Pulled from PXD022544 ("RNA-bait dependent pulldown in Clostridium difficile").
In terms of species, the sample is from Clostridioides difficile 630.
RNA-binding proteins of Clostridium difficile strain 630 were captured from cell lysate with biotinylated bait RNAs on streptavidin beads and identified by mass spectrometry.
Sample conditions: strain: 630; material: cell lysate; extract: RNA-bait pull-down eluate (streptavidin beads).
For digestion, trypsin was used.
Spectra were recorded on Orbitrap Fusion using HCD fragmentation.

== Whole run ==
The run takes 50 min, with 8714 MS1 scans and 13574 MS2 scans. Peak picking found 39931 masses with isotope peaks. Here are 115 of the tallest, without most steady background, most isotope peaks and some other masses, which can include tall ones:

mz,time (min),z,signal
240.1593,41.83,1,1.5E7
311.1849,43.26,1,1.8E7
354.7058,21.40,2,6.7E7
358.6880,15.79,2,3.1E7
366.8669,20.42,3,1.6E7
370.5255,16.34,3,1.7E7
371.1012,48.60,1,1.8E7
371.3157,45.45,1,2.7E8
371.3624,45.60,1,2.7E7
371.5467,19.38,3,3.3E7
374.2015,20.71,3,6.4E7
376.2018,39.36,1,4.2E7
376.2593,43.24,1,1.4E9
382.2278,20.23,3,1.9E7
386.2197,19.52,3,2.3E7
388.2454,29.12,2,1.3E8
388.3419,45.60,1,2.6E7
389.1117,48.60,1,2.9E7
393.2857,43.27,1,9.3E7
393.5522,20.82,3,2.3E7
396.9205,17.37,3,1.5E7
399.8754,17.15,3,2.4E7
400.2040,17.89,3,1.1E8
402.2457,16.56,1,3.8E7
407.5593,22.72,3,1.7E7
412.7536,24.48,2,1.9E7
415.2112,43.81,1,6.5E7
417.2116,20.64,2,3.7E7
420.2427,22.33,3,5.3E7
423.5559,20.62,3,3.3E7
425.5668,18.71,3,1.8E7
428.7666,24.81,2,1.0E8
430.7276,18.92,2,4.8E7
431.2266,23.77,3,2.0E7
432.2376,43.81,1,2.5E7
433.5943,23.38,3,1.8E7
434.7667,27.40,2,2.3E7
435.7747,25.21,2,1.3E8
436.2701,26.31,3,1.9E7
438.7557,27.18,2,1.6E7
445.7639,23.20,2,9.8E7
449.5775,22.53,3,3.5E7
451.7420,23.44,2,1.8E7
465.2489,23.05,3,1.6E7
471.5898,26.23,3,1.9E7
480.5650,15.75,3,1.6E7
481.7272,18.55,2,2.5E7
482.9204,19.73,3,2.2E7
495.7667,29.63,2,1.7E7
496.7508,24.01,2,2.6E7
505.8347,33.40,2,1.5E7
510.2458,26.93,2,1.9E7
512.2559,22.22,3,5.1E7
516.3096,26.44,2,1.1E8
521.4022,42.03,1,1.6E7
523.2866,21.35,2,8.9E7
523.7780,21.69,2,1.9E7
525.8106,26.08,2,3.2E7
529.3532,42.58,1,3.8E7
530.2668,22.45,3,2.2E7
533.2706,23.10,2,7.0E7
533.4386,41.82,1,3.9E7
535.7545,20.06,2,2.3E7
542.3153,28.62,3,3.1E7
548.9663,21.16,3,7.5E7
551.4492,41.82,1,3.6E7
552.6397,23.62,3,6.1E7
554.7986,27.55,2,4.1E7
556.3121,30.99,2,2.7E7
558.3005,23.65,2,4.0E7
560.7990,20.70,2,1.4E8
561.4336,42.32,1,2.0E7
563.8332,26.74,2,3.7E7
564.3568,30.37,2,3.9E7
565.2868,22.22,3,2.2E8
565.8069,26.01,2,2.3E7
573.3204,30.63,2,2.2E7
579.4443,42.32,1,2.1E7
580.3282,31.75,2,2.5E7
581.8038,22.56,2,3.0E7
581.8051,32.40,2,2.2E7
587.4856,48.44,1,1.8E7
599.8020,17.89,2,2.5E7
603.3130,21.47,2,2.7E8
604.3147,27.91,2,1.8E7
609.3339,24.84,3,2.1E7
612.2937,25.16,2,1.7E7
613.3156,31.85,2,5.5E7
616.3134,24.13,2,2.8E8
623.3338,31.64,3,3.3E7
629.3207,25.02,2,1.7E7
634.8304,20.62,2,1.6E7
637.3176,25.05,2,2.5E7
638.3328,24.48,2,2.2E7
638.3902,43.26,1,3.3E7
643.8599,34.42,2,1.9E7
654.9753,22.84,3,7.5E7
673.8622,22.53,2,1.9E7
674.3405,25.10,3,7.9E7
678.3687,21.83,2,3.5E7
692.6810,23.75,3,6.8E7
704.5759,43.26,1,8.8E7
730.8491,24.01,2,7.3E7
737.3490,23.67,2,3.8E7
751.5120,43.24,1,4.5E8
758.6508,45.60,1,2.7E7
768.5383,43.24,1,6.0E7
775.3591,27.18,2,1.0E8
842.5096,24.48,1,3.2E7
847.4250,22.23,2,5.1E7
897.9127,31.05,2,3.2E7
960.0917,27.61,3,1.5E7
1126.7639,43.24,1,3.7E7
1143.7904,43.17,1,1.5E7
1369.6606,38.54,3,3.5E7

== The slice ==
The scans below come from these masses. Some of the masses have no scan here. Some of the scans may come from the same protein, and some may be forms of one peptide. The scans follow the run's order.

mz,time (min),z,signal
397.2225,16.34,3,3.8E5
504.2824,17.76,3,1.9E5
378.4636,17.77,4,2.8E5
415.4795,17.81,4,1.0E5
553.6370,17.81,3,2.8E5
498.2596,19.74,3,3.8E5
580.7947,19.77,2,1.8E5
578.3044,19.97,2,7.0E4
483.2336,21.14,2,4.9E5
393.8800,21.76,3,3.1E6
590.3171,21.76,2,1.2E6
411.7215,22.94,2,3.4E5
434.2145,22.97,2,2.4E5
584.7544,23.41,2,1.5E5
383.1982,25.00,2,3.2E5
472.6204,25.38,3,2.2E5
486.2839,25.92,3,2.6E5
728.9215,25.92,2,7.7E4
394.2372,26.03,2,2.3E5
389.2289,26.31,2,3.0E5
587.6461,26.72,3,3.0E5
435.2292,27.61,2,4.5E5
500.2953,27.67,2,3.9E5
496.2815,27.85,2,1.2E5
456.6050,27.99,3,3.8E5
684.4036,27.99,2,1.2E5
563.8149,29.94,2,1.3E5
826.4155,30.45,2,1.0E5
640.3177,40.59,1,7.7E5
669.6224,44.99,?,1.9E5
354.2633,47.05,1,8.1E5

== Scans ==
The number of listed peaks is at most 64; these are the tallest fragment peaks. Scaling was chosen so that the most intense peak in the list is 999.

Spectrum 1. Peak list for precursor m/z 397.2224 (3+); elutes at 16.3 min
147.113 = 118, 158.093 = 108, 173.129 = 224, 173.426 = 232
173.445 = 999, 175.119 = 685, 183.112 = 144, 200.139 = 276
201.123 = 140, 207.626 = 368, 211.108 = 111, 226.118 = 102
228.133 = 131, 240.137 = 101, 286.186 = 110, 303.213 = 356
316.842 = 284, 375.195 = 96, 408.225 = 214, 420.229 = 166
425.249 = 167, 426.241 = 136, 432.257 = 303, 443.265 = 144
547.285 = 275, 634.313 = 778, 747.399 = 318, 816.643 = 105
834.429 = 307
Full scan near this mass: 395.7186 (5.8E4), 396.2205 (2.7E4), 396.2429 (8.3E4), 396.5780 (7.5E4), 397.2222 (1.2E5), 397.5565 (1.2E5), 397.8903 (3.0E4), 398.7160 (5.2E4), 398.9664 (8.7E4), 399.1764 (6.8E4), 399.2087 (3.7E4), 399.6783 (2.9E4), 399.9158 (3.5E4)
Putative IDs:
1) KNLSISDEKR	very high, 99%
Protein: UDP-N-acetylglucosamine--N-acetylmuramyl-(pentapeptide) pyrophosphoryl-undecaprenol N-acetylglucosamine transferase (murG, Q182Y6)
Fragment ions:
147.113 = 118 = ?, 158.093 = 108 = y1-NH3, 173.129 = 224 = LS-CO internal, 173.426 = 232 = ?
173.445 = 999 = ?, 175.119 = 685 = y1, 183.112 = 144 = LS-H2O internal, 200.139 = 276 = NL-CO internal
201.123 = 140 = LS internal, 207.626 = 368 = y3-H2O++, 211.108 = 111 = ?, 226.118 = 102 = b2-NH3
228.133 = 131 = NL internal, 240.137 = 101 = ?, 286.186 = 110 = y2-NH3, 303.213 = 356 = y2
316.842 = 284 = ?, 375.195 = 96 = ?, 408.225 = 214 = ?, 420.229 = 166 = ?
425.249 = 167 = b4-H2O, 426.241 = 136 = b4-NH3, 432.257 = 303 = y3, 443.265 = 144 = b4
547.285 = 275 = y4, 634.313 = 778 = y5, 747.399 = 318 = y6, 816.643 = 105 = ?
834.429 = 307 = y7

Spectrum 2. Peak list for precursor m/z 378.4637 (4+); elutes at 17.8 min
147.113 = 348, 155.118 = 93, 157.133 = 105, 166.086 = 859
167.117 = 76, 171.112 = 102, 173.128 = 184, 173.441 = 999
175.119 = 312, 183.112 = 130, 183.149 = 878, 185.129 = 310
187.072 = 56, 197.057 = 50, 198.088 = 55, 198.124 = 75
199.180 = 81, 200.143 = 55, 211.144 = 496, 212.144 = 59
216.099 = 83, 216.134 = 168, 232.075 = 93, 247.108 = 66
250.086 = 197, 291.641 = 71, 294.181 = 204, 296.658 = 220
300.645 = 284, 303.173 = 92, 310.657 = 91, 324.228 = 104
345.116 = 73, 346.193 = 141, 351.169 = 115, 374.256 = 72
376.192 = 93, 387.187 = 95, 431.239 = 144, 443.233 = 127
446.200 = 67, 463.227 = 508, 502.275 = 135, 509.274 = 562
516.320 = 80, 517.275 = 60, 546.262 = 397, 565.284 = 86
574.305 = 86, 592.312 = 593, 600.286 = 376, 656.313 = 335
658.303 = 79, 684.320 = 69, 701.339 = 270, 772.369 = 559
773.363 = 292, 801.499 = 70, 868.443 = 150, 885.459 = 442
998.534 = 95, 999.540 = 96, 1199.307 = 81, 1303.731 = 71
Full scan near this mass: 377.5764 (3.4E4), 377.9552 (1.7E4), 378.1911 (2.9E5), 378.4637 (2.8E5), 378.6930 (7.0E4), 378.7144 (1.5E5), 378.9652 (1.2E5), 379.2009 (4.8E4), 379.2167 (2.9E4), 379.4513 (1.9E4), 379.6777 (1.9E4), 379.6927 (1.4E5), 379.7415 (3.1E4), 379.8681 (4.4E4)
Putative IDs:
1) ISSKPIIATHSNSR	very high, 99%
Protein: Peptidase, M19 family (CD630_35700, Q181H2)
Fragment ions:
147.113 = 348 = ?, 155.118 = 93 = ?, 157.133 = 105 = ?, 166.086 = 859 = ?
167.117 = 76 = ?, 171.112 = 102 = ?, 173.128 = 184 = a2, 173.441 = 999 = ?
175.119 = 312 = y1, 183.112 = 130 = b2-H2O, 183.149 = 878 = ?, 185.129 = 310 = ?
187.072 = 56 = ?, 197.057 = 50 = ?, 198.088 = 55 = ?, 198.124 = 75 = ?
199.180 = 81 = ?, 200.143 = 55 = ?, 211.144 = 496 = ?, 212.144 = 59 = ?
216.099 = 83 = ?, 216.134 = 168 = ?, 232.075 = 93 = ?, 247.108 = 66 = ?
250.086 = 197 = ?, 291.641 = 71 = y5-H2O++, 294.181 = 204 = ?, 296.658 = 220 = ?
300.645 = 284 = y5++, 303.173 = 92 = ?, 310.657 = 91 = ?, 324.228 = 104 = PII internal
345.116 = 73 = ?, 346.193 = 141 = ?, 351.169 = 115 = y6++, 374.256 = 72 = ?
376.192 = 93 = y3, 387.187 = 95 = ?, 431.239 = 144 = ?, 443.233 = 127 = y8++
446.200 = 67 = y4-NH3, 463.227 = 508 = y4, 502.275 = 135 = ?, 509.274 = 562 = ?
516.320 = 80 = ?, 517.275 = 60 = ?, 546.262 = 397 = ?, 565.284 = 86 = ?
574.305 = 86 = ?, 592.312 = 593 = ?, 600.286 = 376 = y5, 656.313 = 335 = ?
658.303 = 79 = ?, 684.320 = 69 = y6-NH3, 701.339 = 270 = y6, 772.369 = 559 = y7
773.363 = 292 = ?, 801.499 = 70 = ?, 868.443 = 150 = y8-NH3, 885.459 = 442 = y8
998.534 = 95 = y9, 999.540 = 96 = y9 isotope, 1199.307 = 81 = ?, 1303.731 = 71 = ?

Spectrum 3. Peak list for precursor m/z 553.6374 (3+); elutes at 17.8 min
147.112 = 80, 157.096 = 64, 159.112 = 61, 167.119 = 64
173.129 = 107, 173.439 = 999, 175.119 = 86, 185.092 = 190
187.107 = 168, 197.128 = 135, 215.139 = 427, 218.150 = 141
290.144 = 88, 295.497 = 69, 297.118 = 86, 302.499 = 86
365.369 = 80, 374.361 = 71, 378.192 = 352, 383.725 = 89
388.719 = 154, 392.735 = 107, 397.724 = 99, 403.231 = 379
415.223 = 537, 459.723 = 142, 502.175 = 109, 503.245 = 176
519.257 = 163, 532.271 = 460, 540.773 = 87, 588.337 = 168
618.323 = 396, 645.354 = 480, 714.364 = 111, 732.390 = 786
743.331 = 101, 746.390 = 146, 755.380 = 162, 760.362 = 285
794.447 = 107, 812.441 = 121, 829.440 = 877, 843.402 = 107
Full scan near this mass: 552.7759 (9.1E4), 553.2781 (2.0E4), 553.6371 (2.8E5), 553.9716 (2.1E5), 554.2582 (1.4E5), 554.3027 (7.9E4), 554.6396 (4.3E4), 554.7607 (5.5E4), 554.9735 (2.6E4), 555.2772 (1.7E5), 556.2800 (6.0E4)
Putative IDs:
1) EIKKETTPSIEGQAK	very high, 99%
Protein: UDP-N-acetylglucosamine--N-acetylmuramyl-(pentapeptide) pyrophosphoryl-undecaprenol N-acetylglucosamine transferase (murG, Q182Y6)
Fragment ions:
147.112 = 80 = y1, 157.096 = 64 = PS-CO internal, 159.112 = 61 = ?, 167.119 = 64 = ?
173.129 = 107 = ?, 173.439 = 999 = ?, 175.119 = 86 = ?, 185.092 = 190 = PS internal
187.107 = 168 = ?, 197.128 = 135 = ?, 215.139 = 427 = a2, 218.150 = 141 = y2
290.144 = 88 = ?, 295.497 = 69 = ?, 297.118 = 86 = ?, 302.499 = 86 = ?
365.369 = 80 = ?, 374.361 = 71 = ?, 378.192 = 352 = ?, 383.725 = 89 = ?
388.719 = 154 = ?, 392.735 = 107 = ?, 397.724 = 99 = ?, 403.231 = 379 = y4
415.223 = 537 = y8++, 459.723 = 142 = ?, 502.175 = 109 = ?, 503.245 = 176 = ?
519.257 = 163 = ?, 532.271 = 460 = y5, 540.773 = 87 = ?, 588.337 = 168 = ?
618.323 = 396 = ?, 645.354 = 480 = y6, 714.364 = 111 = ?, 732.390 = 786 = y7
743.331 = 101 = ?, 746.390 = 146 = ?, 755.380 = 162 = ?, 760.362 = 285 = ?
794.447 = 107 = ?, 812.441 = 121 = b7-H2O, 829.440 = 877 = y8, 843.402 = 107 = ?

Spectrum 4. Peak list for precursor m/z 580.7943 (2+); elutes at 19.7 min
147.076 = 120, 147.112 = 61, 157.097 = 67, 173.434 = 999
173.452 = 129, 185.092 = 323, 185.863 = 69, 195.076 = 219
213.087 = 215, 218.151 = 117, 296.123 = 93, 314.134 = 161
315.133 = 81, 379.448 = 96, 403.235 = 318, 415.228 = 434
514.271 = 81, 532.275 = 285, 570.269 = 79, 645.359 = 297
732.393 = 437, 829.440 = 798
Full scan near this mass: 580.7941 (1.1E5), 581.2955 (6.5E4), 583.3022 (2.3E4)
Compared with scan 3, this peptide measures about 498.32 Da lighter. The peaks in common include scan 3's y1, y2, y4, y5, y6, y7, y8 and y8++.
Putative IDs:
1) ETTPSIEGQAK	very high, 99%
Protein: UDP-N-acetylglucosamine--N-acetylmuramyl-(pentapeptide) pyrophosphoryl-undecaprenol N-acetylglucosamine transferase (murG, Q182Y6)
Fragment ions:
147.076 = 120 = ?, 147.112 = 61 = y1, 157.097 = 67 = PS-CO internal, 173.434 = 999 = ?
173.452 = 129 = ?, 185.092 = 323 = PS internal, 185.863 = 69 = ?, 195.076 = 219 = ?
213.087 = 215 = b2-H2O, 218.151 = 117 = y2, 296.123 = 93 = ?, 314.134 = 161 = b3-H2O
315.133 = 81 = EGQ internal, 379.448 = 96 = ?, 403.235 = 318 = y4, 415.228 = 434 = y8++
514.271 = 81 = y5-H2O, 532.275 = 285 = y5, 570.269 = 79 = ?, 645.359 = 297 = y6
732.393 = 437 = y7, 829.440 = 798 = y8

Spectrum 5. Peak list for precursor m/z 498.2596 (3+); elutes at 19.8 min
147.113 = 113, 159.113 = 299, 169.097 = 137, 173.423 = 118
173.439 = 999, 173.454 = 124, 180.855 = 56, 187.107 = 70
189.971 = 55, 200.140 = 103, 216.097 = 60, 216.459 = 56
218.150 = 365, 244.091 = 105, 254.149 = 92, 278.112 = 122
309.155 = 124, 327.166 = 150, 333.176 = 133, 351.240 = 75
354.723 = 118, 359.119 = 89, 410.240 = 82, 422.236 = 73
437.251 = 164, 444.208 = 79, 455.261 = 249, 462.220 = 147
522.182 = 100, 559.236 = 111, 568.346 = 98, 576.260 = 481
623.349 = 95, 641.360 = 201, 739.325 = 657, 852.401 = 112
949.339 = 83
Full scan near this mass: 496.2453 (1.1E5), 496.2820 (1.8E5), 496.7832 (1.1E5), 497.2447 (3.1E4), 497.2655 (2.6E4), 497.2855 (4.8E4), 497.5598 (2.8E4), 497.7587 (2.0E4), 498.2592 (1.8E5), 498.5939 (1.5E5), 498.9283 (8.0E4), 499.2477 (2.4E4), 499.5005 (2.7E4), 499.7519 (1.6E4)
Putative IDs:
1) SVKPAGTIYNEDAK	very high, 99%
Protein: Electron transfer flavoprotein small subunit (etfB3, Q18AQ6)
Fragment ions:
147.113 = 113 = y1, 159.113 = 299 = a2, 169.097 = 137 = b2-H2O, 173.423 = 118 = ?
173.439 = 999 = ?, 173.454 = 124 = ?, 180.855 = 56 = ?, 187.107 = 70 = b2
189.971 = 55 = ?, 200.140 = 103 = y2-H2O, 216.097 = 60 = NE-CO internal, 216.459 = 56 = ?
218.150 = 365 = y2, 244.091 = 105 = NE internal, 254.149 = 92 = ?, 278.112 = 122 = YN internal
309.155 = 124 = ?, 327.166 = 150 = PAGT internal, 333.176 = 133 = y3, 351.240 = 75 = ?
354.723 = 118 = ?, 359.119 = 89 = NED internal, 410.240 = 82 = ?, 422.236 = 73 = ?
437.251 = 164 = ?, 444.208 = 79 = y4-H2O, 455.261 = 249 = ?, 462.220 = 147 = y4
522.182 = 100 = YNED internal, 559.236 = 111 = y5-NH3, 568.346 = 98 = ?, 576.260 = 481 = y5
623.349 = 95 = b7-H2O, 641.360 = 201 = b7, 739.325 = 657 = y6, 852.401 = 112 = y7
949.339 = 83 = ?

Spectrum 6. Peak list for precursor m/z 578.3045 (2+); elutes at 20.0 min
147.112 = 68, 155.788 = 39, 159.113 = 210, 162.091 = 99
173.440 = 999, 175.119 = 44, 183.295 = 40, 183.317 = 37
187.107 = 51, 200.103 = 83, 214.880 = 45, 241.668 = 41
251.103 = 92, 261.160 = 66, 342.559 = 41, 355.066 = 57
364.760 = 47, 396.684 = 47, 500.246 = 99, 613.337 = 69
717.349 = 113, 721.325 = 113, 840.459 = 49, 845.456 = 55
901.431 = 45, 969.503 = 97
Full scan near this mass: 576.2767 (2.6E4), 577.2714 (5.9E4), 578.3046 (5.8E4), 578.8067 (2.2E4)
Putative IDs:
1) SVEGAVIHDTK	very high, 99%
Protein: 5-oxoprolinase subunit A (pxpA, Q18BQ3)
Fragment ions:
147.112 = 68 = y1, 155.788 = 39 = ?, 159.113 = 210 = a2, 162.091 = 99 = ?
173.440 = 999 = ?, 175.119 = 44 = ?, 183.295 = 40 = ?, 183.317 = 37 = ?
187.107 = 51 = b2, 200.103 = 83 = ?, 214.880 = 45 = ?, 241.668 = 41 = ?
251.103 = 92 = ?, 261.160 = 66 = ?, 342.559 = 41 = ?, 355.066 = 57 = ?
364.760 = 47 = ?, 396.684 = 47 = ?, 500.246 = 99 = y4, 613.337 = 69 = y5
717.349 = 113 = ?, 721.325 = 113 = ?, 840.459 = 49 = y8, 845.456 = 55 = ?
901.431 = 45 = ?, 969.503 = 97 = y9

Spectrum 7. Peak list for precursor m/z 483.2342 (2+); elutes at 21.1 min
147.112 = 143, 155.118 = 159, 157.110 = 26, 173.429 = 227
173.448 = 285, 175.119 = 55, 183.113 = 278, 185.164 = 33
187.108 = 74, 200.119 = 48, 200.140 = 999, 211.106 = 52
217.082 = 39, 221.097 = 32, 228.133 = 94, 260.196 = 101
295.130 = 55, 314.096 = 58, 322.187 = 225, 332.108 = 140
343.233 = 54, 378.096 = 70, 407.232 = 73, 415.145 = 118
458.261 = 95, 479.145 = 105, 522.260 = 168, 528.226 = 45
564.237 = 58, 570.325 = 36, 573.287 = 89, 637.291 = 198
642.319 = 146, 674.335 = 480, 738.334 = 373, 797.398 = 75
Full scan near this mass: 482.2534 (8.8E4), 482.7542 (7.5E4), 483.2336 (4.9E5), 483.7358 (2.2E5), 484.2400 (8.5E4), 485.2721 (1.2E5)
Putative IDs:
1) NLTDDM[Oxidation]IK	very high, 99%
Protein: Peptidase, M19 family (CD630_35700, Q181H2)
Fragment ions:
147.112 = 143 = y1, 155.118 = 159 = ?, 157.110 = 26 = ?, 173.429 = 227 = ?
173.448 = 285 = ?, 175.119 = 55 = ?, 183.113 = 278 = ?, 185.164 = 33 = ?
187.108 = 74 = ?, 200.119 = 48 = ?, 200.140 = 999 = a2, 211.106 = 52 = b2-NH3
217.082 = 39 = TD internal, 221.097 = 32 = ?, 228.133 = 94 = b2, 260.196 = 101 = y2
295.130 = 55 = ?, 314.096 = 58 = TDD-H2O internal, 322.187 = 225 = ?, 332.108 = 140 = TDD internal
343.233 = 54 = y3-CH4SO, 378.096 = 70 = DDM[Oxidation] internal, 407.232 = 73 = y3, 415.145 = 118 = ?
458.261 = 95 = y4-CH4SO, 479.145 = 105 = TDDM[Oxidation] internal, 522.260 = 168 = y4, 528.226 = 45 = ?
564.237 = 58 = ?, 570.325 = 36 = ?, 573.287 = 89 = y5-CH4SO, 637.291 = 198 = y5
642.319 = 146 = ?, 674.335 = 480 = y6-CH4SO, 738.334 = 373 = y6, 797.398 = 75 = ?

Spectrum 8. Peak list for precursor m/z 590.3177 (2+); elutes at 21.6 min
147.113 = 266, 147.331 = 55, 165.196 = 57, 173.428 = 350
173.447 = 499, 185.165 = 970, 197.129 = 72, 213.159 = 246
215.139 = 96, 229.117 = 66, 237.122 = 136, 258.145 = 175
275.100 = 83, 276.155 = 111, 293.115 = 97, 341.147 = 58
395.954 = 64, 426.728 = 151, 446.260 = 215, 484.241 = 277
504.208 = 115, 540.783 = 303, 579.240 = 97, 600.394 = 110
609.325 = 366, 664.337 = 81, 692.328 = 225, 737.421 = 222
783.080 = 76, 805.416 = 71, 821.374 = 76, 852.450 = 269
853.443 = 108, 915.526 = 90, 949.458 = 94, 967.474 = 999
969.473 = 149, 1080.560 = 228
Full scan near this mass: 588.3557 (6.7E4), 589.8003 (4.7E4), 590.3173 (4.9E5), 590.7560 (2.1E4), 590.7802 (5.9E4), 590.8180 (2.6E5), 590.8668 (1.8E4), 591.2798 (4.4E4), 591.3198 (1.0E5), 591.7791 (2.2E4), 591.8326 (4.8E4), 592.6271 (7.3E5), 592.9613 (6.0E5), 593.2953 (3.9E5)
Putative IDs:
1) VIDDVEKYAK	very high, 98%
Protein: Glycoside hydrolase, family 4 (CD630_25090, Q182J3)
Fragment ions:
147.113 = 266 = y1, 147.331 = 55 = ?, 165.196 = 57 = ?, 173.428 = 350 = ?
173.447 = 499 = ?, 185.165 = 970 = a2, 197.129 = 72 = ?, 213.159 = 246 = b2
215.139 = 96 = ?, 229.117 = 66 = ID internal, 237.122 = 136 = ?, 258.145 = 175 = EK internal
275.100 = 83 = ?, 276.155 = 111 = ?, 293.115 = 97 = ?, 341.147 = 58 = ?
395.954 = 64 = ?, 426.728 = 151 = y7++, 446.260 = 215 = ?, 484.241 = 277 = y8++
504.208 = 115 = ?, 540.783 = 303 = y9++, 579.240 = 97 = ?, 600.394 = 110 = ?
609.325 = 366 = ?, 664.337 = 81 = ?, 692.328 = 225 = ?, 737.421 = 222 = y6
783.080 = 76 = ?, 805.416 = 71 = ?, 821.374 = 76 = ?, 852.450 = 269 = y7
853.443 = 108 = ?, 915.526 = 90 = ?, 949.458 = 94 = y8-H2O, 967.474 = 999 = y8
969.473 = 149 = ?, 1080.560 = 228 = y9

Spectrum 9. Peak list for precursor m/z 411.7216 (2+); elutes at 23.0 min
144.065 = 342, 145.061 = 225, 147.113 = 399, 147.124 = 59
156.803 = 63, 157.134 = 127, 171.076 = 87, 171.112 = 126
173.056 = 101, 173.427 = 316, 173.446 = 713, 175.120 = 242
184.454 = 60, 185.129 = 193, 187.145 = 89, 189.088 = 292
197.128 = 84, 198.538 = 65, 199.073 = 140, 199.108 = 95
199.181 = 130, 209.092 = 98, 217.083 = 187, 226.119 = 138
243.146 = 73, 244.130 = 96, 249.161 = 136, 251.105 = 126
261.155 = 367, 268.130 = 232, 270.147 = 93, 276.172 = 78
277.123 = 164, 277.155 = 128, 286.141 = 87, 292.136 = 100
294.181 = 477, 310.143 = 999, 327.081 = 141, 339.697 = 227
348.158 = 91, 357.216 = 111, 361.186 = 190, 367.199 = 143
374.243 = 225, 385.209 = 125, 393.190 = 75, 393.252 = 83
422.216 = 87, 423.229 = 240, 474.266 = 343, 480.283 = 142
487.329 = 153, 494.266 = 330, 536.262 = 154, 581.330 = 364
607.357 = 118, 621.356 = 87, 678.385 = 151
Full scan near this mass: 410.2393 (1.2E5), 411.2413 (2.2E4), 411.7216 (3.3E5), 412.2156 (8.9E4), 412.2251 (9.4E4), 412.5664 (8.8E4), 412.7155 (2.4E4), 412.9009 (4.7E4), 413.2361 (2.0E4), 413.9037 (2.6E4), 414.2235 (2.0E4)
Putative IDs:
1) GSPTSVFK	very high, 99%
Protein: Electron transfer flavoprotein small subunit (etfB3, Q18AQ6)
Fragment ions:
144.065 = 342 = ?, 145.061 = 225 = b2, 147.113 = 399 = y1, 147.124 = 59 = ?
156.803 = 63 = ?, 157.134 = 127 = ?, 171.076 = 87 = ?, 171.112 = 126 = ?
173.056 = 101 = ?, 173.427 = 316 = ?, 173.446 = 713 = ?, 175.120 = 242 = ?
184.454 = 60 = ?, 185.129 = 193 = ?, 187.145 = 89 = ?, 189.088 = 292 = ?
197.128 = 84 = ?, 198.538 = 65 = ?, 199.073 = 140 = ?, 199.108 = 95 = ?
199.181 = 130 = ?, 209.092 = 98 = ?, 217.083 = 187 = ?, 226.119 = 138 = ?
243.146 = 73 = ?, 244.130 = 96 = ?, 249.161 = 136 = ?, 251.105 = 126 = ?
261.155 = 367 = ?, 268.130 = 232 = ?, 270.147 = 93 = ?, 276.172 = 78 = y2-H2O
277.123 = 164 = ?, 277.155 = 128 = y2-NH3, 286.141 = 87 = ?, 292.136 = 100 = ?
294.181 = 477 = y2, 310.143 = 999 = ?, 327.081 = 141 = ?, 339.697 = 227 = y6++
348.158 = 91 = ?, 357.216 = 111 = ?, 361.186 = 190 = ?, 367.199 = 143 = ?
374.243 = 225 = ?, 385.209 = 125 = ?, 393.190 = 75 = ?, 393.252 = 83 = y3
422.216 = 87 = ?, 423.229 = 240 = ?, 474.266 = 343 = ?, 480.283 = 142 = y4
487.329 = 153 = ?, 494.266 = 330 = ?, 536.262 = 154 = ?, 581.330 = 364 = y5
607.357 = 118 = ?, 621.356 = 87 = ?, 678.385 = 151 = y6

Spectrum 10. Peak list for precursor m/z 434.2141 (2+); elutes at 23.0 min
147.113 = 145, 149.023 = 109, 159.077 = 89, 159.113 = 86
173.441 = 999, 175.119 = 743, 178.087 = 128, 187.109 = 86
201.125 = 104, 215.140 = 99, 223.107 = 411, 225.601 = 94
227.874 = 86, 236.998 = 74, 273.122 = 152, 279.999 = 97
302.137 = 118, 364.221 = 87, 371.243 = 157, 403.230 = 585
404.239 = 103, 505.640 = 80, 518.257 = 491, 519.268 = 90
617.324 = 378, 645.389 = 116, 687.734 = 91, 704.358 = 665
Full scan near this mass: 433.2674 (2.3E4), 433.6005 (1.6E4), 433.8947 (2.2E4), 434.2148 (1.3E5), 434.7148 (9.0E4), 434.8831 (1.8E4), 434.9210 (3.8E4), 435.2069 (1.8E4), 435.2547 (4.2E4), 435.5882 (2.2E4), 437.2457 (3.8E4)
Putative IDs:
1) YSVDIDR	very high, 99%
Protein: Peptidase, M19 family (CD630_35700, Q181H2)
Fragment ions:
147.113 = 145 = ?, 149.023 = 109 = ?, 159.077 = 89 = ?, 159.113 = 86 = SV-CO internal
173.441 = 999 = ?, 175.119 = 743 = y1, 178.087 = 128 = ?, 187.109 = 86 = SV internal
201.125 = 104 = ?, 215.140 = 99 = ?, 223.107 = 411 = a2, 225.601 = 94 = ?
227.874 = 86 = ?, 236.998 = 74 = ?, 273.122 = 152 = y2-NH3, 279.999 = 97 = ?
302.137 = 118 = SVD internal, 364.221 = 87 = ?, 371.243 = 157 = ?, 403.230 = 585 = y3
404.239 = 103 = ?, 505.640 = 80 = ?, 518.257 = 491 = y4, 519.268 = 90 = ?
617.324 = 378 = y5, 645.389 = 116 = ?, 687.734 = 91 = ?, 704.358 = 665 = y6

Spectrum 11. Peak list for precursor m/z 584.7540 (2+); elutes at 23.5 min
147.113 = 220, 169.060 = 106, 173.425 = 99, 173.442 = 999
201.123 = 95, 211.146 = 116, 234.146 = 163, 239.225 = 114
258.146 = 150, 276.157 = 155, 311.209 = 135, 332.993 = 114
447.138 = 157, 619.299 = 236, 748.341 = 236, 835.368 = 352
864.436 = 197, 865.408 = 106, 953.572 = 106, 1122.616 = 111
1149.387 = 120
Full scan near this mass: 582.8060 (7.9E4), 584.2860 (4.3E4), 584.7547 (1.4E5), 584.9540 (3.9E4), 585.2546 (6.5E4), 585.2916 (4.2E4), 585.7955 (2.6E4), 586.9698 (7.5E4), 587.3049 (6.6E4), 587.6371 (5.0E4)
Putative IDs:
1) EGFSEDDIEK	very high, 99%
Protein: Peptidase, M19 family (CD630_35700, Q181H2)
Fragment ions:
147.113 = 220 = y1, 169.060 = 106 = b2-H2O, 173.425 = 99 = ?, 173.442 = 999 = ?
201.123 = 95 = ?, 211.146 = 116 = ?, 234.146 = 163 = ?, 239.225 = 114 = ?
258.146 = 150 = y2-H2O, 276.157 = 155 = y2, 311.209 = 135 = ?, 332.993 = 114 = ?
447.138 = 157 = SEDD internal, 619.299 = 236 = y5, 748.341 = 236 = y6, 835.368 = 352 = y7
864.436 = 197 = ?, 865.408 = 106 = ?, 953.572 = 106 = ?, 1122.616 = 111 = ?
1149.387 = 120 = ?

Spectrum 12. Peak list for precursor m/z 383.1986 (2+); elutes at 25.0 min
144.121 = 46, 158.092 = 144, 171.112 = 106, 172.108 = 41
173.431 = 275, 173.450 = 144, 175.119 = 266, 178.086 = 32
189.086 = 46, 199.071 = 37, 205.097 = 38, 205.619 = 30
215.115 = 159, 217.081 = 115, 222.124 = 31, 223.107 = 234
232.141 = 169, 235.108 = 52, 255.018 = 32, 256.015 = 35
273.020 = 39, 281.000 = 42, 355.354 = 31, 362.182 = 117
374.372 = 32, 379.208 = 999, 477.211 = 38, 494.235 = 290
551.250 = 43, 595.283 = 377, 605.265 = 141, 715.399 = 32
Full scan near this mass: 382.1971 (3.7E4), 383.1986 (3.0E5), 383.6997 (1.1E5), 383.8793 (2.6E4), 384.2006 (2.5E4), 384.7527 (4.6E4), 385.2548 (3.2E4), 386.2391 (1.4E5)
Putative IDs:
1) GLTDFGR	very high, 99%
Protein: Peptidase, M19 family (CD630_35700, Q181H2)
Fragment ions:
144.121 = 46 = ?, 158.092 = 144 = y1-NH3, 171.112 = 106 = b2, 172.108 = 41 = ?
173.431 = 275 = ?, 173.450 = 144 = ?, 175.119 = 266 = y1, 178.086 = 32 = ?
189.086 = 46 = TD-CO internal, 199.071 = 37 = TD-H2O internal, 205.097 = 38 = FG internal, 205.619 = 30 = ?
215.115 = 159 = y2-NH3, 217.081 = 115 = TD internal, 222.124 = 31 = ?, 223.107 = 234 = ?
232.141 = 169 = y2, 235.108 = 52 = ?, 255.018 = 32 = ?, 256.015 = 35 = ?
273.020 = 39 = ?, 281.000 = 42 = ?, 355.354 = 31 = ?, 362.182 = 117 = y3-NH3
374.372 = 32 = ?, 379.208 = 999 = y3, 477.211 = 38 = y4-NH3, 494.235 = 290 = y4
551.250 = 43 = ?, 595.283 = 377 = y5, 605.265 = 141 = ?, 715.399 = 32 = ?

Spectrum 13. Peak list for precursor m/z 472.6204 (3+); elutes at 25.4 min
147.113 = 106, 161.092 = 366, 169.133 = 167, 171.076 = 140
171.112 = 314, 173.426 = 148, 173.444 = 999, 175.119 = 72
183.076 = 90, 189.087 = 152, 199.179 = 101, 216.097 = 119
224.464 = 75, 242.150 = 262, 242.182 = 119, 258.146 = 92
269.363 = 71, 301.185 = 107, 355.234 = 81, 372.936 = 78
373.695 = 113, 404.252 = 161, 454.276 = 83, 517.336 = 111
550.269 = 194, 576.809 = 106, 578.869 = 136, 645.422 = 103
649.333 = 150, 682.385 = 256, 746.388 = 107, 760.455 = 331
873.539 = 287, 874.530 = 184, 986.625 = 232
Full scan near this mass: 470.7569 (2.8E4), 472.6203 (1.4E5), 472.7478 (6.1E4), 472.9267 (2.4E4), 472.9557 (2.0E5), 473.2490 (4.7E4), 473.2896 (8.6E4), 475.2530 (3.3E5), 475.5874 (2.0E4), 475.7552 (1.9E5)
Putative IDs:
1) TSAGIIIDKLKEK	very high, 99%
Protein: Electron transfer flavoprotein small subunit (etfB3, Q18AQ6)
Fragment ions:
147.113 = 106 = y1, 161.092 = 366 = a2, 169.133 = 167 = ?, 171.076 = 140 = b2-H2O
171.112 = 314 = ?, 173.426 = 148 = ?, 173.444 = 999 = ?, 175.119 = 72 = ?
183.076 = 90 = ?, 189.087 = 152 = b2, 199.179 = 101 = ?, 216.097 = 119 = SAG internal
224.464 = 75 = ?, 242.150 = 262 = AGI internal, 242.182 = 119 = ?, 258.146 = 92 = y2-H2O
269.363 = 71 = ?, 301.185 = 107 = ?, 355.234 = 81 = AGII internal, 372.936 = 78 = ?
373.695 = 113 = ?, 404.252 = 161 = y3, 454.276 = 83 = ?, 517.336 = 111 = y4
550.269 = 194 = ?, 576.809 = 106 = ?, 578.869 = 136 = y10++, 645.422 = 103 = y5
649.333 = 150 = ?, 682.385 = 256 = ?, 746.388 = 107 = ?, 760.455 = 331 = y6
873.539 = 287 = y7, 874.530 = 184 = ?, 986.625 = 232 = y8

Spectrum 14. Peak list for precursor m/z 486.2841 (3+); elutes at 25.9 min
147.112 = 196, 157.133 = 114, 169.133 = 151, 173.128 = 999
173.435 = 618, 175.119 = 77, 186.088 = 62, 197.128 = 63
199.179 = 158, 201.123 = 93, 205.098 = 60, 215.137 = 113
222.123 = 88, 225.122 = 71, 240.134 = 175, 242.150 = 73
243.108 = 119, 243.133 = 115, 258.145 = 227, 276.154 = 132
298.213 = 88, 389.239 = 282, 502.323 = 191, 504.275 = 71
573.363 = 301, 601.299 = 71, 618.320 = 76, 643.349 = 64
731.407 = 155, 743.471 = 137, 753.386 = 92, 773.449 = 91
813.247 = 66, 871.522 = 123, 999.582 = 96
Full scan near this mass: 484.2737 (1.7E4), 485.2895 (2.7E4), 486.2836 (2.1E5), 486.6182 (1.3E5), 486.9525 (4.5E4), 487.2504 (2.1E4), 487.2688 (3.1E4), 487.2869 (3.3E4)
Putative IDs:
1) SIEKQGAGIAILEK	very high, 99%
Protein: UDP-N-acetylglucosamine--N-acetylmuramyl-(pentapeptide) pyrophosphoryl-undecaprenol N-acetylglucosamine transferase (murG, Q182Y6)
Fragment ions:
147.112 = 196 = y1, 157.133 = 114 = ?, 169.133 = 151 = ?, 173.128 = 999 = a2
173.435 = 618 = ?, 175.119 = 77 = ?, 186.088 = 62 = QG internal, 197.128 = 63 = ?
199.179 = 158 = ?, 201.123 = 93 = b2, 205.098 = 60 = ?, 215.137 = 113 = IE-CO internal
222.123 = 88 = ?, 225.122 = 71 = IE-H2O internal, 240.134 = 175 = ?, 242.150 = 73 = AGI internal
243.108 = 119 = ?, 243.133 = 115 = IE internal, 258.145 = 227 = y2-H2O, 276.154 = 132 = y2
298.213 = 88 = IAI internal, 389.239 = 282 = y3, 502.323 = 191 = y4, 504.275 = 71 = ?
573.363 = 301 = y5, 601.299 = 71 = ?, 618.320 = 76 = ?, 643.349 = 64 = b6
731.407 = 155 = ?, 743.471 = 137 = y7, 753.386 = 92 = b8-H2O, 773.449 = 91 = ?
813.247 = 66 = ?, 871.522 = 123 = y9, 999.582 = 96 = y10

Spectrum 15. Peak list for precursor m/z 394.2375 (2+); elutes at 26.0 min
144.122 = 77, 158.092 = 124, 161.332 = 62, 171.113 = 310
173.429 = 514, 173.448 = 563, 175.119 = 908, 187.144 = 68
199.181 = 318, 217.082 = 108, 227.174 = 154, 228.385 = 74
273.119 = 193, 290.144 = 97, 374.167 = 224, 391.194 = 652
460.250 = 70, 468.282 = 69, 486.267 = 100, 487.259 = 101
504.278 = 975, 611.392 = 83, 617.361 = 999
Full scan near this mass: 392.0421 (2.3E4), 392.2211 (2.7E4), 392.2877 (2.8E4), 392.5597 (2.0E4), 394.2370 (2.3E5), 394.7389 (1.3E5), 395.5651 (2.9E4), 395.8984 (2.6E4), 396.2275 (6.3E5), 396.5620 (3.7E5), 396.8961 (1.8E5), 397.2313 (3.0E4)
Putative IDs:
1) GILLTDR	very high, 99%
Protein: Electron transfer flavoprotein small subunit (etfB3, Q18AQ6)
Fragment ions:
144.122 = 77 = ?, 158.092 = 124 = y1-NH3, 161.332 = 62 = ?, 171.113 = 310 = b2
173.429 = 514 = ?, 173.448 = 563 = ?, 175.119 = 908 = y1, 187.144 = 68 = ?
199.181 = 318 = IL-CO internal, 217.082 = 108 = TD internal, 227.174 = 154 = IL internal, 228.385 = 74 = ?
273.119 = 193 = y2-NH3, 290.144 = 97 = y2, 374.167 = 224 = y3-NH3, 391.194 = 652 = y3
460.250 = 70 = ?, 468.282 = 69 = ?, 486.267 = 100 = y4-H2O, 487.259 = 101 = ?
504.278 = 975 = y4, 611.392 = 83 = ?, 617.361 = 999 = y5

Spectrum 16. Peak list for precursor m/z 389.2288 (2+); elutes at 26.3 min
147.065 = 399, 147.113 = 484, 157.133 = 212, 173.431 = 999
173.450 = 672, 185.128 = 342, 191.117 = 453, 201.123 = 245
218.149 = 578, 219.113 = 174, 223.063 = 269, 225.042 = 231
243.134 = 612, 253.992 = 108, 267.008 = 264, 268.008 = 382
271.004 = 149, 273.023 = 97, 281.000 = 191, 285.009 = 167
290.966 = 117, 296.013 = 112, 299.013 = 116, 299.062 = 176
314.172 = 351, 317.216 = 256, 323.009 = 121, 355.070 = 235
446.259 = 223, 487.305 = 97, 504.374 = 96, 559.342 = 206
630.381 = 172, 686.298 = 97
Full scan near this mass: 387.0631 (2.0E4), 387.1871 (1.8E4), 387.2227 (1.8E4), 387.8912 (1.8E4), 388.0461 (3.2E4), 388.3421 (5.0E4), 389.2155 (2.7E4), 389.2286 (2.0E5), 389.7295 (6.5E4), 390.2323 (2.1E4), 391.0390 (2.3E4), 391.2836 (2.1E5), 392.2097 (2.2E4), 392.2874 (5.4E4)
Putative IDs:
1) FAIEVAK	very high, 99%
Protein: DUF1177 domain-containing protein (CD630_07800, Q189X3)
Fragment ions:
147.065 = 399 = ?, 147.113 = 484 = y1, 157.133 = 212 = ?, 173.431 = 999 = ?
173.450 = 672 = ?, 185.128 = 342 = ?, 191.117 = 453 = a2, 201.123 = 245 = y2-NH3
218.149 = 578 = y2, 219.113 = 174 = b2, 223.063 = 269 = ?, 225.042 = 231 = ?
243.134 = 612 = ?, 253.992 = 108 = ?, 267.008 = 264 = ?, 268.008 = 382 = ?
271.004 = 149 = ?, 273.023 = 97 = ?, 281.000 = 191 = ?, 285.009 = 167 = ?
290.966 = 117 = ?, 296.013 = 112 = ?, 299.013 = 116 = ?, 299.062 = 176 = ?
314.172 = 351 = AIE internal, 317.216 = 256 = y3, 323.009 = 121 = ?, 355.070 = 235 = ?
446.259 = 223 = y4, 487.305 = 97 = ?, 504.374 = 96 = ?, 559.342 = 206 = y5
630.381 = 172 = y6, 686.298 = 97 = ?

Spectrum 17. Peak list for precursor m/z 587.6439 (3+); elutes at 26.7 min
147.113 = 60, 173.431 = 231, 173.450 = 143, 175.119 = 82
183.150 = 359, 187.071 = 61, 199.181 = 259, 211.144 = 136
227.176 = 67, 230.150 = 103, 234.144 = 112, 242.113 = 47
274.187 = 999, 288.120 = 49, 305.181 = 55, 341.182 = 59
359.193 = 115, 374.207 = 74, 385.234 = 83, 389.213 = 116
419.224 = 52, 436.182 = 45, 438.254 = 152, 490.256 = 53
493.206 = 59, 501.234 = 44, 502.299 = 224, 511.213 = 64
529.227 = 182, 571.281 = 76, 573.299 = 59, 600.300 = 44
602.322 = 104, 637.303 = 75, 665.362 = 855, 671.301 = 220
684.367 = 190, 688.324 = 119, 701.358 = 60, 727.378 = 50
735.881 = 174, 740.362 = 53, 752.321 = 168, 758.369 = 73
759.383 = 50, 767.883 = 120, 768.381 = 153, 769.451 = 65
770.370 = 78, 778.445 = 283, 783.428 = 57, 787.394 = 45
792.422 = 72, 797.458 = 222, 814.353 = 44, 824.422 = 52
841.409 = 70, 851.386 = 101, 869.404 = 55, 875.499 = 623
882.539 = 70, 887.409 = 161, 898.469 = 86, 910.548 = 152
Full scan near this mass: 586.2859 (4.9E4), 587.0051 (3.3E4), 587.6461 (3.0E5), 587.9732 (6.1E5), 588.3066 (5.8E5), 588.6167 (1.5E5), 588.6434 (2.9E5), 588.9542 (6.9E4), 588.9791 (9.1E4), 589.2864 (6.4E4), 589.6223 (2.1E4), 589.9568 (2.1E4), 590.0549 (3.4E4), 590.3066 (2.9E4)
Putative IDs:
1) LLGDRELLVDM[Oxidation]ANASK	very high, 99%
Protein: UDP-N-acetylglucosamine--N-acetylmuramyl-(pentapeptide) pyrophosphoryl-undecaprenol N-acetylglucosamine transferase (murG, Q182Y6)
Fragment ions:
147.113 = 60 = y1, 173.431 = 231 = ?, 173.450 = 143 = ?, 175.119 = 82 = ?
183.150 = 359 = ?, 187.071 = 61 = ?, 199.181 = 259 = a2, 211.144 = 136 = ?
227.176 = 67 = b2, 230.150 = 103 = ?, 234.144 = 112 = y2, 242.113 = 47 = ?
274.187 = 999 = ?, 288.120 = 49 = ?, 305.181 = 55 = y3, 341.182 = 59 = ?
359.193 = 115 = ?, 374.207 = 74 = ?, 385.234 = 83 = ?, 389.213 = 116 = ?
419.224 = 52 = y4, 436.182 = 45 = ?, 438.254 = 152 = ?, 490.256 = 53 = y5
493.206 = 59 = ?, 501.234 = 44 = ?, 502.299 = 224 = ?, 511.213 = 64 = ?
529.227 = 182 = ?, 571.281 = 76 = ?, 573.299 = 59 = y6-CH4SO, 600.300 = 44 = ?
602.322 = 104 = ?, 637.303 = 75 = y6, 665.362 = 855 = ?, 671.301 = 220 = ?
684.367 = 190 = b6, 688.324 = 119 = y7-CH4SO, 701.358 = 60 = ?, 727.378 = 50 = ?
735.881 = 174 = y14-CH4SO++, 740.362 = 53 = ?, 752.321 = 168 = y7, 758.369 = 73 = ?
759.383 = 50 = ?, 767.883 = 120 = y14++, 768.381 = 153 = y14++ isotope, 769.451 = 65 = a7
770.370 = 78 = ?, 778.445 = 283 = ?, 783.428 = 57 = ?, 787.394 = 45 = y8-CH4SO
792.422 = 72 = y15-CH4SO++, 797.458 = 222 = b7, 814.353 = 44 = ?, 824.422 = 52 = y15++
841.409 = 70 = ?, 851.386 = 101 = y8, 869.404 = 55 = ?, 875.499 = 623 = ?
882.539 = 70 = a8, 887.409 = 161 = ?, 898.469 = 86 = ?, 910.548 = 152 = b8
Another precursor seems to contribute: TKEPGSTGEPLYLDVR, charge 3, m/z 587.97; its peaks: 175.119 = y1 | 230.150 = b2 | 274.187 = y2 | 359.193 = b3 | 389.213 = y3 | 502.299 = y4 | 600.300 = b6 | 665.362 = y5 | 758.369 = b8 | 778.445 = y6 | 875.499 = y7 | 887.409 = b9

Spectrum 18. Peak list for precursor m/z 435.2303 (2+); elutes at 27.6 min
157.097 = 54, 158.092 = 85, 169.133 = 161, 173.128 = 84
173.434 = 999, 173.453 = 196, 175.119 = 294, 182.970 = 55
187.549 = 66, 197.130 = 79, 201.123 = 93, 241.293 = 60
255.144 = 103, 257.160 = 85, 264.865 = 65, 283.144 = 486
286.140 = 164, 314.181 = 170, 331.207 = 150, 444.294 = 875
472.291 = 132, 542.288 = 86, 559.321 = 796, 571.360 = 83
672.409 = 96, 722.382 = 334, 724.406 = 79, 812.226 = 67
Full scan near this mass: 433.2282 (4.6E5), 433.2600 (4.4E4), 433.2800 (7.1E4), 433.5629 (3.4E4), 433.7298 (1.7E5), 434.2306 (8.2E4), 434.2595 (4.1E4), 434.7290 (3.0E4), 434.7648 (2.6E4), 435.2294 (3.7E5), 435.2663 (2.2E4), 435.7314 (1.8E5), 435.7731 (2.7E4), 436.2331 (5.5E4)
Putative IDs:
1) FYDLGVR	very high, 99%
Protein: Peptidase, M19 family (CD630_35700, Q181H2)
Fragment ions:
157.097 = 54 = GV internal, 158.092 = 85 = y1-NH3, 169.133 = 161 = ?, 173.128 = 84 = ?
173.434 = 999 = ?, 173.453 = 196 = ?, 175.119 = 294 = y1, 182.970 = 55 = ?
187.549 = 66 = ?, 197.130 = 79 = ?, 201.123 = 93 = ?, 241.293 = 60 = ?
255.144 = 103 = ?, 257.160 = 85 = y2-NH3, 264.865 = 65 = ?, 283.144 = 486 = a2
286.140 = 164 = DLG internal, 314.181 = 170 = y3-NH3, 331.207 = 150 = y3, 444.294 = 875 = y4
472.291 = 132 = ?, 542.288 = 86 = y5-NH3, 559.321 = 796 = y5, 571.360 = 83 = ?
672.409 = 96 = ?, 722.382 = 334 = y6, 724.406 = 79 = ?, 812.226 = 67 = ?

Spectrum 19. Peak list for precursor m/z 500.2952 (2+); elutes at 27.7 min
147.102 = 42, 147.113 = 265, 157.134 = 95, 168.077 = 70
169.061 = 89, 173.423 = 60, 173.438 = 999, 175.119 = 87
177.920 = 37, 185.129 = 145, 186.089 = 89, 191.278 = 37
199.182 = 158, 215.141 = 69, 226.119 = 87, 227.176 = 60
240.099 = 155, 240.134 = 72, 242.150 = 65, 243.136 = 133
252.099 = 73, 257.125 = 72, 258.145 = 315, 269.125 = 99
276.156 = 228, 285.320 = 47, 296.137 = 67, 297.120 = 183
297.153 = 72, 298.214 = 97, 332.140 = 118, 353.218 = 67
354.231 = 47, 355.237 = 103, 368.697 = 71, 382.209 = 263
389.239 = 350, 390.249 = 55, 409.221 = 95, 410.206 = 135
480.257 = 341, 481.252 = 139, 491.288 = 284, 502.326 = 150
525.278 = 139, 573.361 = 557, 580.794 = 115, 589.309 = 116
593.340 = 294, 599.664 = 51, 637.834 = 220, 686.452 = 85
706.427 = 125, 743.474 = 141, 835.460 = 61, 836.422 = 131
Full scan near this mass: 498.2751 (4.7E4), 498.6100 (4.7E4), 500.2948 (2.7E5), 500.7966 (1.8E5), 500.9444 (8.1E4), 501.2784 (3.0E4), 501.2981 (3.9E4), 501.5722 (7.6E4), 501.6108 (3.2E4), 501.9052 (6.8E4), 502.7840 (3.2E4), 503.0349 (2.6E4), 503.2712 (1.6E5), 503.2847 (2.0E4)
Against scan 14, this peptide measures about 457.25 Da lighter. Recurring here: that scan's y1, y2, y3, y4, y5 and y7. Shifted by that mass: that scan's b6 to 186.089 (b2 here).
Putative IDs:
1) QGAGIAILEK	very high, 99%
Protein: UDP-N-acetylglucosamine--N-acetylmuramyl-(pentapeptide) pyrophosphoryl-undecaprenol N-acetylglucosamine transferase (murG, Q182Y6)
Fragment ions:
147.102 = 42 = ?, 147.113 = 265 = y1, 157.134 = 95 = IA-CO internal, 168.077 = 70 = b2-H2O
169.061 = 89 = b2-NH3, 173.423 = 60 = ?, 173.438 = 999 = ?, 175.119 = 87 = ?
177.920 = 37 = ?, 185.129 = 145 = IA internal, 186.089 = 89 = b2, 191.278 = 37 = ?
199.182 = 158 = IL-CO internal, 215.141 = 69 = LE-CO internal, 226.119 = 87 = ?, 227.176 = 60 = IL internal
240.099 = 155 = b3-NH3, 240.134 = 72 = ?, 242.150 = 65 = AGI internal, 243.136 = 133 = LE internal
252.099 = 73 = ?, 257.125 = 72 = b3, 258.145 = 315 = y2-H2O, 269.125 = 99 = ?
276.156 = 228 = y2, 285.320 = 47 = ?, 296.137 = 67 = b4-H2O, 297.120 = 183 = b4-NH3
297.153 = 72 = ?, 298.214 = 97 = IAI internal, 332.140 = 118 = ?, 353.218 = 67 = ?
354.231 = 47 = ?, 355.237 = 103 = GIAI internal, 368.697 = 71 = ?, 382.209 = 263 = ?
389.239 = 350 = y3, 390.249 = 55 = ?, 409.221 = 95 = b5-H2O, 410.206 = 135 = b5-NH3
480.257 = 341 = b6-H2O, 481.252 = 139 = ?, 491.288 = 284 = precursor-H2O++, 502.326 = 150 = y4
525.278 = 139 = ?, 573.361 = 557 = y5, 580.794 = 115 = ?, 589.309 = 116 = ?
593.340 = 294 = b7-H2O, 599.664 = 51 = ?, 637.834 = 220 = ?, 686.452 = 85 = y6
706.427 = 125 = b8-H2O, 743.474 = 141 = y7, 835.460 = 61 = b9-H2O, 836.422 = 131 = ?

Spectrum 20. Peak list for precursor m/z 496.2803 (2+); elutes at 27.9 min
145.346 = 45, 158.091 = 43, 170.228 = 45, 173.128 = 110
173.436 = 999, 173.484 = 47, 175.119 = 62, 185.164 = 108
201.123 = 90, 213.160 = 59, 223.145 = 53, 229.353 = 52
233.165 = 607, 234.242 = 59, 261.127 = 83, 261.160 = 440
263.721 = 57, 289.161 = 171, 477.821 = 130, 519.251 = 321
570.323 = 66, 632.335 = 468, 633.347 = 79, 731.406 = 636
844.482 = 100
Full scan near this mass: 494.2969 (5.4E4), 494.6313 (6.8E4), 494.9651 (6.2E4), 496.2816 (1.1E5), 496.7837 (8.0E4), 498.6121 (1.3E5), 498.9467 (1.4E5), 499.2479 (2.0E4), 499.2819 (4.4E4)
Putative IDs:
1) FLVITENR	very high, 99%
Protein: Glycoside hydrolase, family 4 (CD630_25090, Q182J3)
Fragment ions:
145.346 = 45 = ?, 158.091 = 43 = y1-NH3, 170.228 = 45 = ?, 173.128 = 110 = ?
173.436 = 999 = ?, 173.484 = 47 = ?, 175.119 = 62 = y1, 185.164 = 108 = LV-CO internal
201.123 = 90 = ?, 213.160 = 59 = LV internal, 223.145 = 53 = ?, 229.353 = 52 = ?
233.165 = 607 = a2, 234.242 = 59 = ?, 261.127 = 83 = ?, 261.160 = 440 = b2
263.721 = 57 = ?, 289.161 = 171 = y2, 477.821 = 130 = ?, 519.251 = 321 = y4
570.323 = 66 = ?, 632.335 = 468 = y5, 633.347 = 79 = ?, 731.406 = 636 = y6
844.482 = 100 = y7

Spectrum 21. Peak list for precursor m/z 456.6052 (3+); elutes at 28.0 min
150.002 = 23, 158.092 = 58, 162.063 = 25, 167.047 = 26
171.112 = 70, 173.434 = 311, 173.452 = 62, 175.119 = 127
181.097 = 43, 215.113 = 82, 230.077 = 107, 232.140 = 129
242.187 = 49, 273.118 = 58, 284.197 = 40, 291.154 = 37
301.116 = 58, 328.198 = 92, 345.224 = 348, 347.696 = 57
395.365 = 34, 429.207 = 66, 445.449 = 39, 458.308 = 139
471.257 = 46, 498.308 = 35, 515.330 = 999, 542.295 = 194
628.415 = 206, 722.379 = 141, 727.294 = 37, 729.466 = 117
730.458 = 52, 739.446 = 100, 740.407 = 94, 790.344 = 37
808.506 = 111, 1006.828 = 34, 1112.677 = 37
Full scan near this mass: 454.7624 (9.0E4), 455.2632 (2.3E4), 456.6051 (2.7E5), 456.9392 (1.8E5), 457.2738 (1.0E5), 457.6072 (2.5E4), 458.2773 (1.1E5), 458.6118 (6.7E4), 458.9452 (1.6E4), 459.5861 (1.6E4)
Putative IDs:
1) LKGGDAPTLGILGR	very high, 99%
Protein: DUF1177 domain-containing protein (CD630_07800, Q189X3)
Fragment ions:
150.002 = 23 = ?, 158.092 = 58 = y1-NH3, 162.063 = 25 = ?, 167.047 = 26 = ?
171.112 = 70 = LG internal, 173.434 = 311 = ?, 173.452 = 62 = ?, 175.119 = 127 = y1
181.097 = 43 = ?, 215.113 = 82 = y2-NH3, 230.077 = 107 = GGD internal, 232.140 = 129 = y2
242.187 = 49 = b2, 273.118 = 58 = ?, 284.197 = 40 = LGI internal, 291.154 = 37 = ?
301.116 = 58 = GGDA internal, 328.198 = 92 = y3-NH3, 345.224 = 348 = y3, 347.696 = 57 = ?
395.365 = 34 = ?, 429.207 = 66 = ?, 445.449 = 39 = ?, 458.308 = 139 = y4
471.257 = 46 = b5, 498.308 = 35 = y5-NH3, 515.330 = 999 = y5, 542.295 = 194 = b6
628.415 = 206 = y6, 722.379 = 141 = b8-H2O, 727.294 = 37 = ?, 729.466 = 117 = y7
730.458 = 52 = ?, 739.446 = 100 = ?, 740.407 = 94 = ?, 790.344 = 37 = ?
808.506 = 111 = y8-H2O, 1006.828 = 34 = ?, 1112.677 = 37 = ?

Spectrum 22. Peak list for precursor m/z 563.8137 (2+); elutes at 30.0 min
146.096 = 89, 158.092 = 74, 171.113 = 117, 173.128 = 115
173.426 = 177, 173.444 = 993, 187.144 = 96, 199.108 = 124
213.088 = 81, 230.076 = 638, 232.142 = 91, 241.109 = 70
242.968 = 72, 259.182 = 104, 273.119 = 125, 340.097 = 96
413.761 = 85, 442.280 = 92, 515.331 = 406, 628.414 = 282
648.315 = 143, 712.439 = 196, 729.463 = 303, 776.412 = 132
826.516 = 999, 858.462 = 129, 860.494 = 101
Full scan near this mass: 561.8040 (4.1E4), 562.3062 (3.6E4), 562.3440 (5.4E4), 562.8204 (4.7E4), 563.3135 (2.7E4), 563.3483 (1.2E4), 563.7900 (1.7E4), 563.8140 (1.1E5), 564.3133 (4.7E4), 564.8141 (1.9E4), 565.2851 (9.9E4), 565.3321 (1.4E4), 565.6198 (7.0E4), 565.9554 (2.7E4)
Compared with scan 21, the neutral mass is about 241.18 Da lighter. Shared peaks include that scan's y2, y5, y6 and y7. Moved by the same mass: that scan's b5 to 230.076 (b3 here).
Putative IDs:
1) GGDAPTLGILGR	very high, 99%
Protein: DUF1177 domain-containing protein (CD630_07800, Q189X3)
Fragment ions:
146.096 = 89 = ?, 158.092 = 74 = y1-NH3, 171.113 = 117 = LG internal, 173.128 = 115 = ?
173.426 = 177 = ?, 173.444 = 993 = ?, 187.144 = 96 = ?, 199.108 = 124 = PT internal
213.088 = 81 = ?, 230.076 = 638 = b3, 232.142 = 91 = y2, 241.109 = 70 = ?
242.968 = 72 = ?, 259.182 = 104 = ?, 273.119 = 125 = ?, 340.097 = 96 = ?
413.761 = 85 = y8++, 442.280 = 92 = ?, 515.331 = 406 = y5, 628.414 = 282 = y6
648.315 = 143 = ?, 712.439 = 196 = y7-NH3, 729.463 = 303 = y7, 776.412 = 132 = ?
826.516 = 999 = y8, 858.462 = 129 = ?, 860.494 = 101 = ?

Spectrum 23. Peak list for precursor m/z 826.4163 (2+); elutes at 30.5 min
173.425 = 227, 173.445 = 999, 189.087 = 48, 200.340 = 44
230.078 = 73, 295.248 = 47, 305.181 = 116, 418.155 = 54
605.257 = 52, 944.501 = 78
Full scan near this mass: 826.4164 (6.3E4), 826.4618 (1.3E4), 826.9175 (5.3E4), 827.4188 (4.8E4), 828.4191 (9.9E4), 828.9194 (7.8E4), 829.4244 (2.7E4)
Putative IDs:
1) TSDNLLDIM[Oxidation]QTVTGK	low, 60%
2) none of these	low, 40%
Protein: DUF1177 domain-containing protein (CD630_07800, Q189X3), if the peptide is right
Fragment ions:
173.425 = 227 = ?, 173.445 = 999 = ?, 189.087 = 48 = b2, 200.340 = 44 = ?
230.078 = 73 = ?, 295.248 = 47 = ?, 305.181 = 116 = y3, 418.155 = 54 = b4
605.257 = 52 = ?, 944.501 = 78 = y9-CH4SO

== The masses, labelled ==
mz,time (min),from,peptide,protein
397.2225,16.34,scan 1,KNLSISDEKR,murG
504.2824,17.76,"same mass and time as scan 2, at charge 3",ISSKPIIATHSNSR,"Peptidase, M19 family (Q181H2)"
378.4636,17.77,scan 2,ISSKPIIATHSNSR,"Peptidase, M19 family (Q181H2)"
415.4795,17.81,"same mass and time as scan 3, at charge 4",EIKKETTPSIEGQAK,murG
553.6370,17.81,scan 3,EIKKETTPSIEGQAK,murG
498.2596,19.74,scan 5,SVKPAGTIYNEDAK,etfB3
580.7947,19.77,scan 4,ETTPSIEGQAK,murG
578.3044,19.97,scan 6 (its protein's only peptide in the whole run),SVEGAVIHDTK,pxpA (rests on one peptide)
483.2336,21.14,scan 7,NLTDDM[Oxidation]IK,"Peptidase, M19 family (Q181H2)"
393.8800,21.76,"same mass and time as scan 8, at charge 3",VIDDVEKYAK,"Glycoside hydrolase, family 4 (Q182J3)"
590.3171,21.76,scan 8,VIDDVEKYAK,"Glycoside hydrolase, family 4 (Q182J3)"
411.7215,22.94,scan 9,GSPTSVFK,etfB3
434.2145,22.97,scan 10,YSVDIDR,"Peptidase, M19 family (Q181H2)"
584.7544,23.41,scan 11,EGFSEDDIEK,"Peptidase, M19 family (Q181H2)"
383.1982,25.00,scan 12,GLTDFGR,"Peptidase, M19 family (Q181H2)"
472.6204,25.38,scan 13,TSAGIIIDKLKEK,etfB3
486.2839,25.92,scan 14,SIEKQGAGIAILEK,murG
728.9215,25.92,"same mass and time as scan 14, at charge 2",SIEKQGAGIAILEK,murG
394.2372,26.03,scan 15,GILLTDR,etfB3
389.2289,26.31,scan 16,FAIEVAK,DUF1177 domain-containing protein (Q189X3)
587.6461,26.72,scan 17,LLGDRELLVDM[Oxidation]ANASK,murG
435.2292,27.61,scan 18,FYDLGVR,"Peptidase, M19 family (Q181H2)"
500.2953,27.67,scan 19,QGAGIAILEK,murG
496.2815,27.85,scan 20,FLVITENR,"Glycoside hydrolase, family 4 (Q182J3)"
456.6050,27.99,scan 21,LKGGDAPTLGILGR,DUF1177 domain-containing protein (Q189X3)
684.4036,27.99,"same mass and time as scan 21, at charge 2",LKGGDAPTLGILGR,DUF1177 domain-containing protein (Q189X3)
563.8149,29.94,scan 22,GGDAPTLGILGR,DUF1177 domain-containing protein (Q189X3)
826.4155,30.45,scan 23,TSDNLLDIM[Oxidation]QTVTGK (uncertain),"DUF1177 domain-containing protein (Q189X3), if the peptide is right"
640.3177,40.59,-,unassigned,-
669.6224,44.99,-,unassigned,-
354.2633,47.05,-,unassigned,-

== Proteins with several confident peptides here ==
- Scans 1, 3, 4, 14, 17 and 19: 6 peptides of UDP-N-acetylglucosamine--N-acetylmuramyl-(pentapeptide) pyrophosphoryl-undecaprenol N-acetylglucosamine transferase (murG, Q182Y6). These scans cover residues 182-191, 305-318, 332-347 and 388-402 of its 409 residues.
- Scans 2, 7, 10, 11, 12 and 18: 6 peptides of Peptidase, M19 family (CD630_35700, Q181H2). These scans cover residues 28-34, 119-125, 150-156, 185-198, 206-213 and 289-298 of its 312 residues.
- Scans 5, 9, 13 and 15: 4 peptides of Electron transfer flavoprotein small subunit (etfB3, Q18AQ6). These scans cover residues 81-87, 219-226 and 231-257 of its 260 residues.
- Scans 8 and 20: 2 peptides of Glycoside hydrolase, family 4 (CD630_25090, Q182J3). These scans cover residues 127-136 and 347-354 of its 450 residues.
- Scans 16, 21 and 22: 3 peptides of DUF1177 domain-containing protein (CD630_07800, Q189X3). These scans cover residues 61-74 and 271-277 of its 311 residues. Scan 23 may belong here too.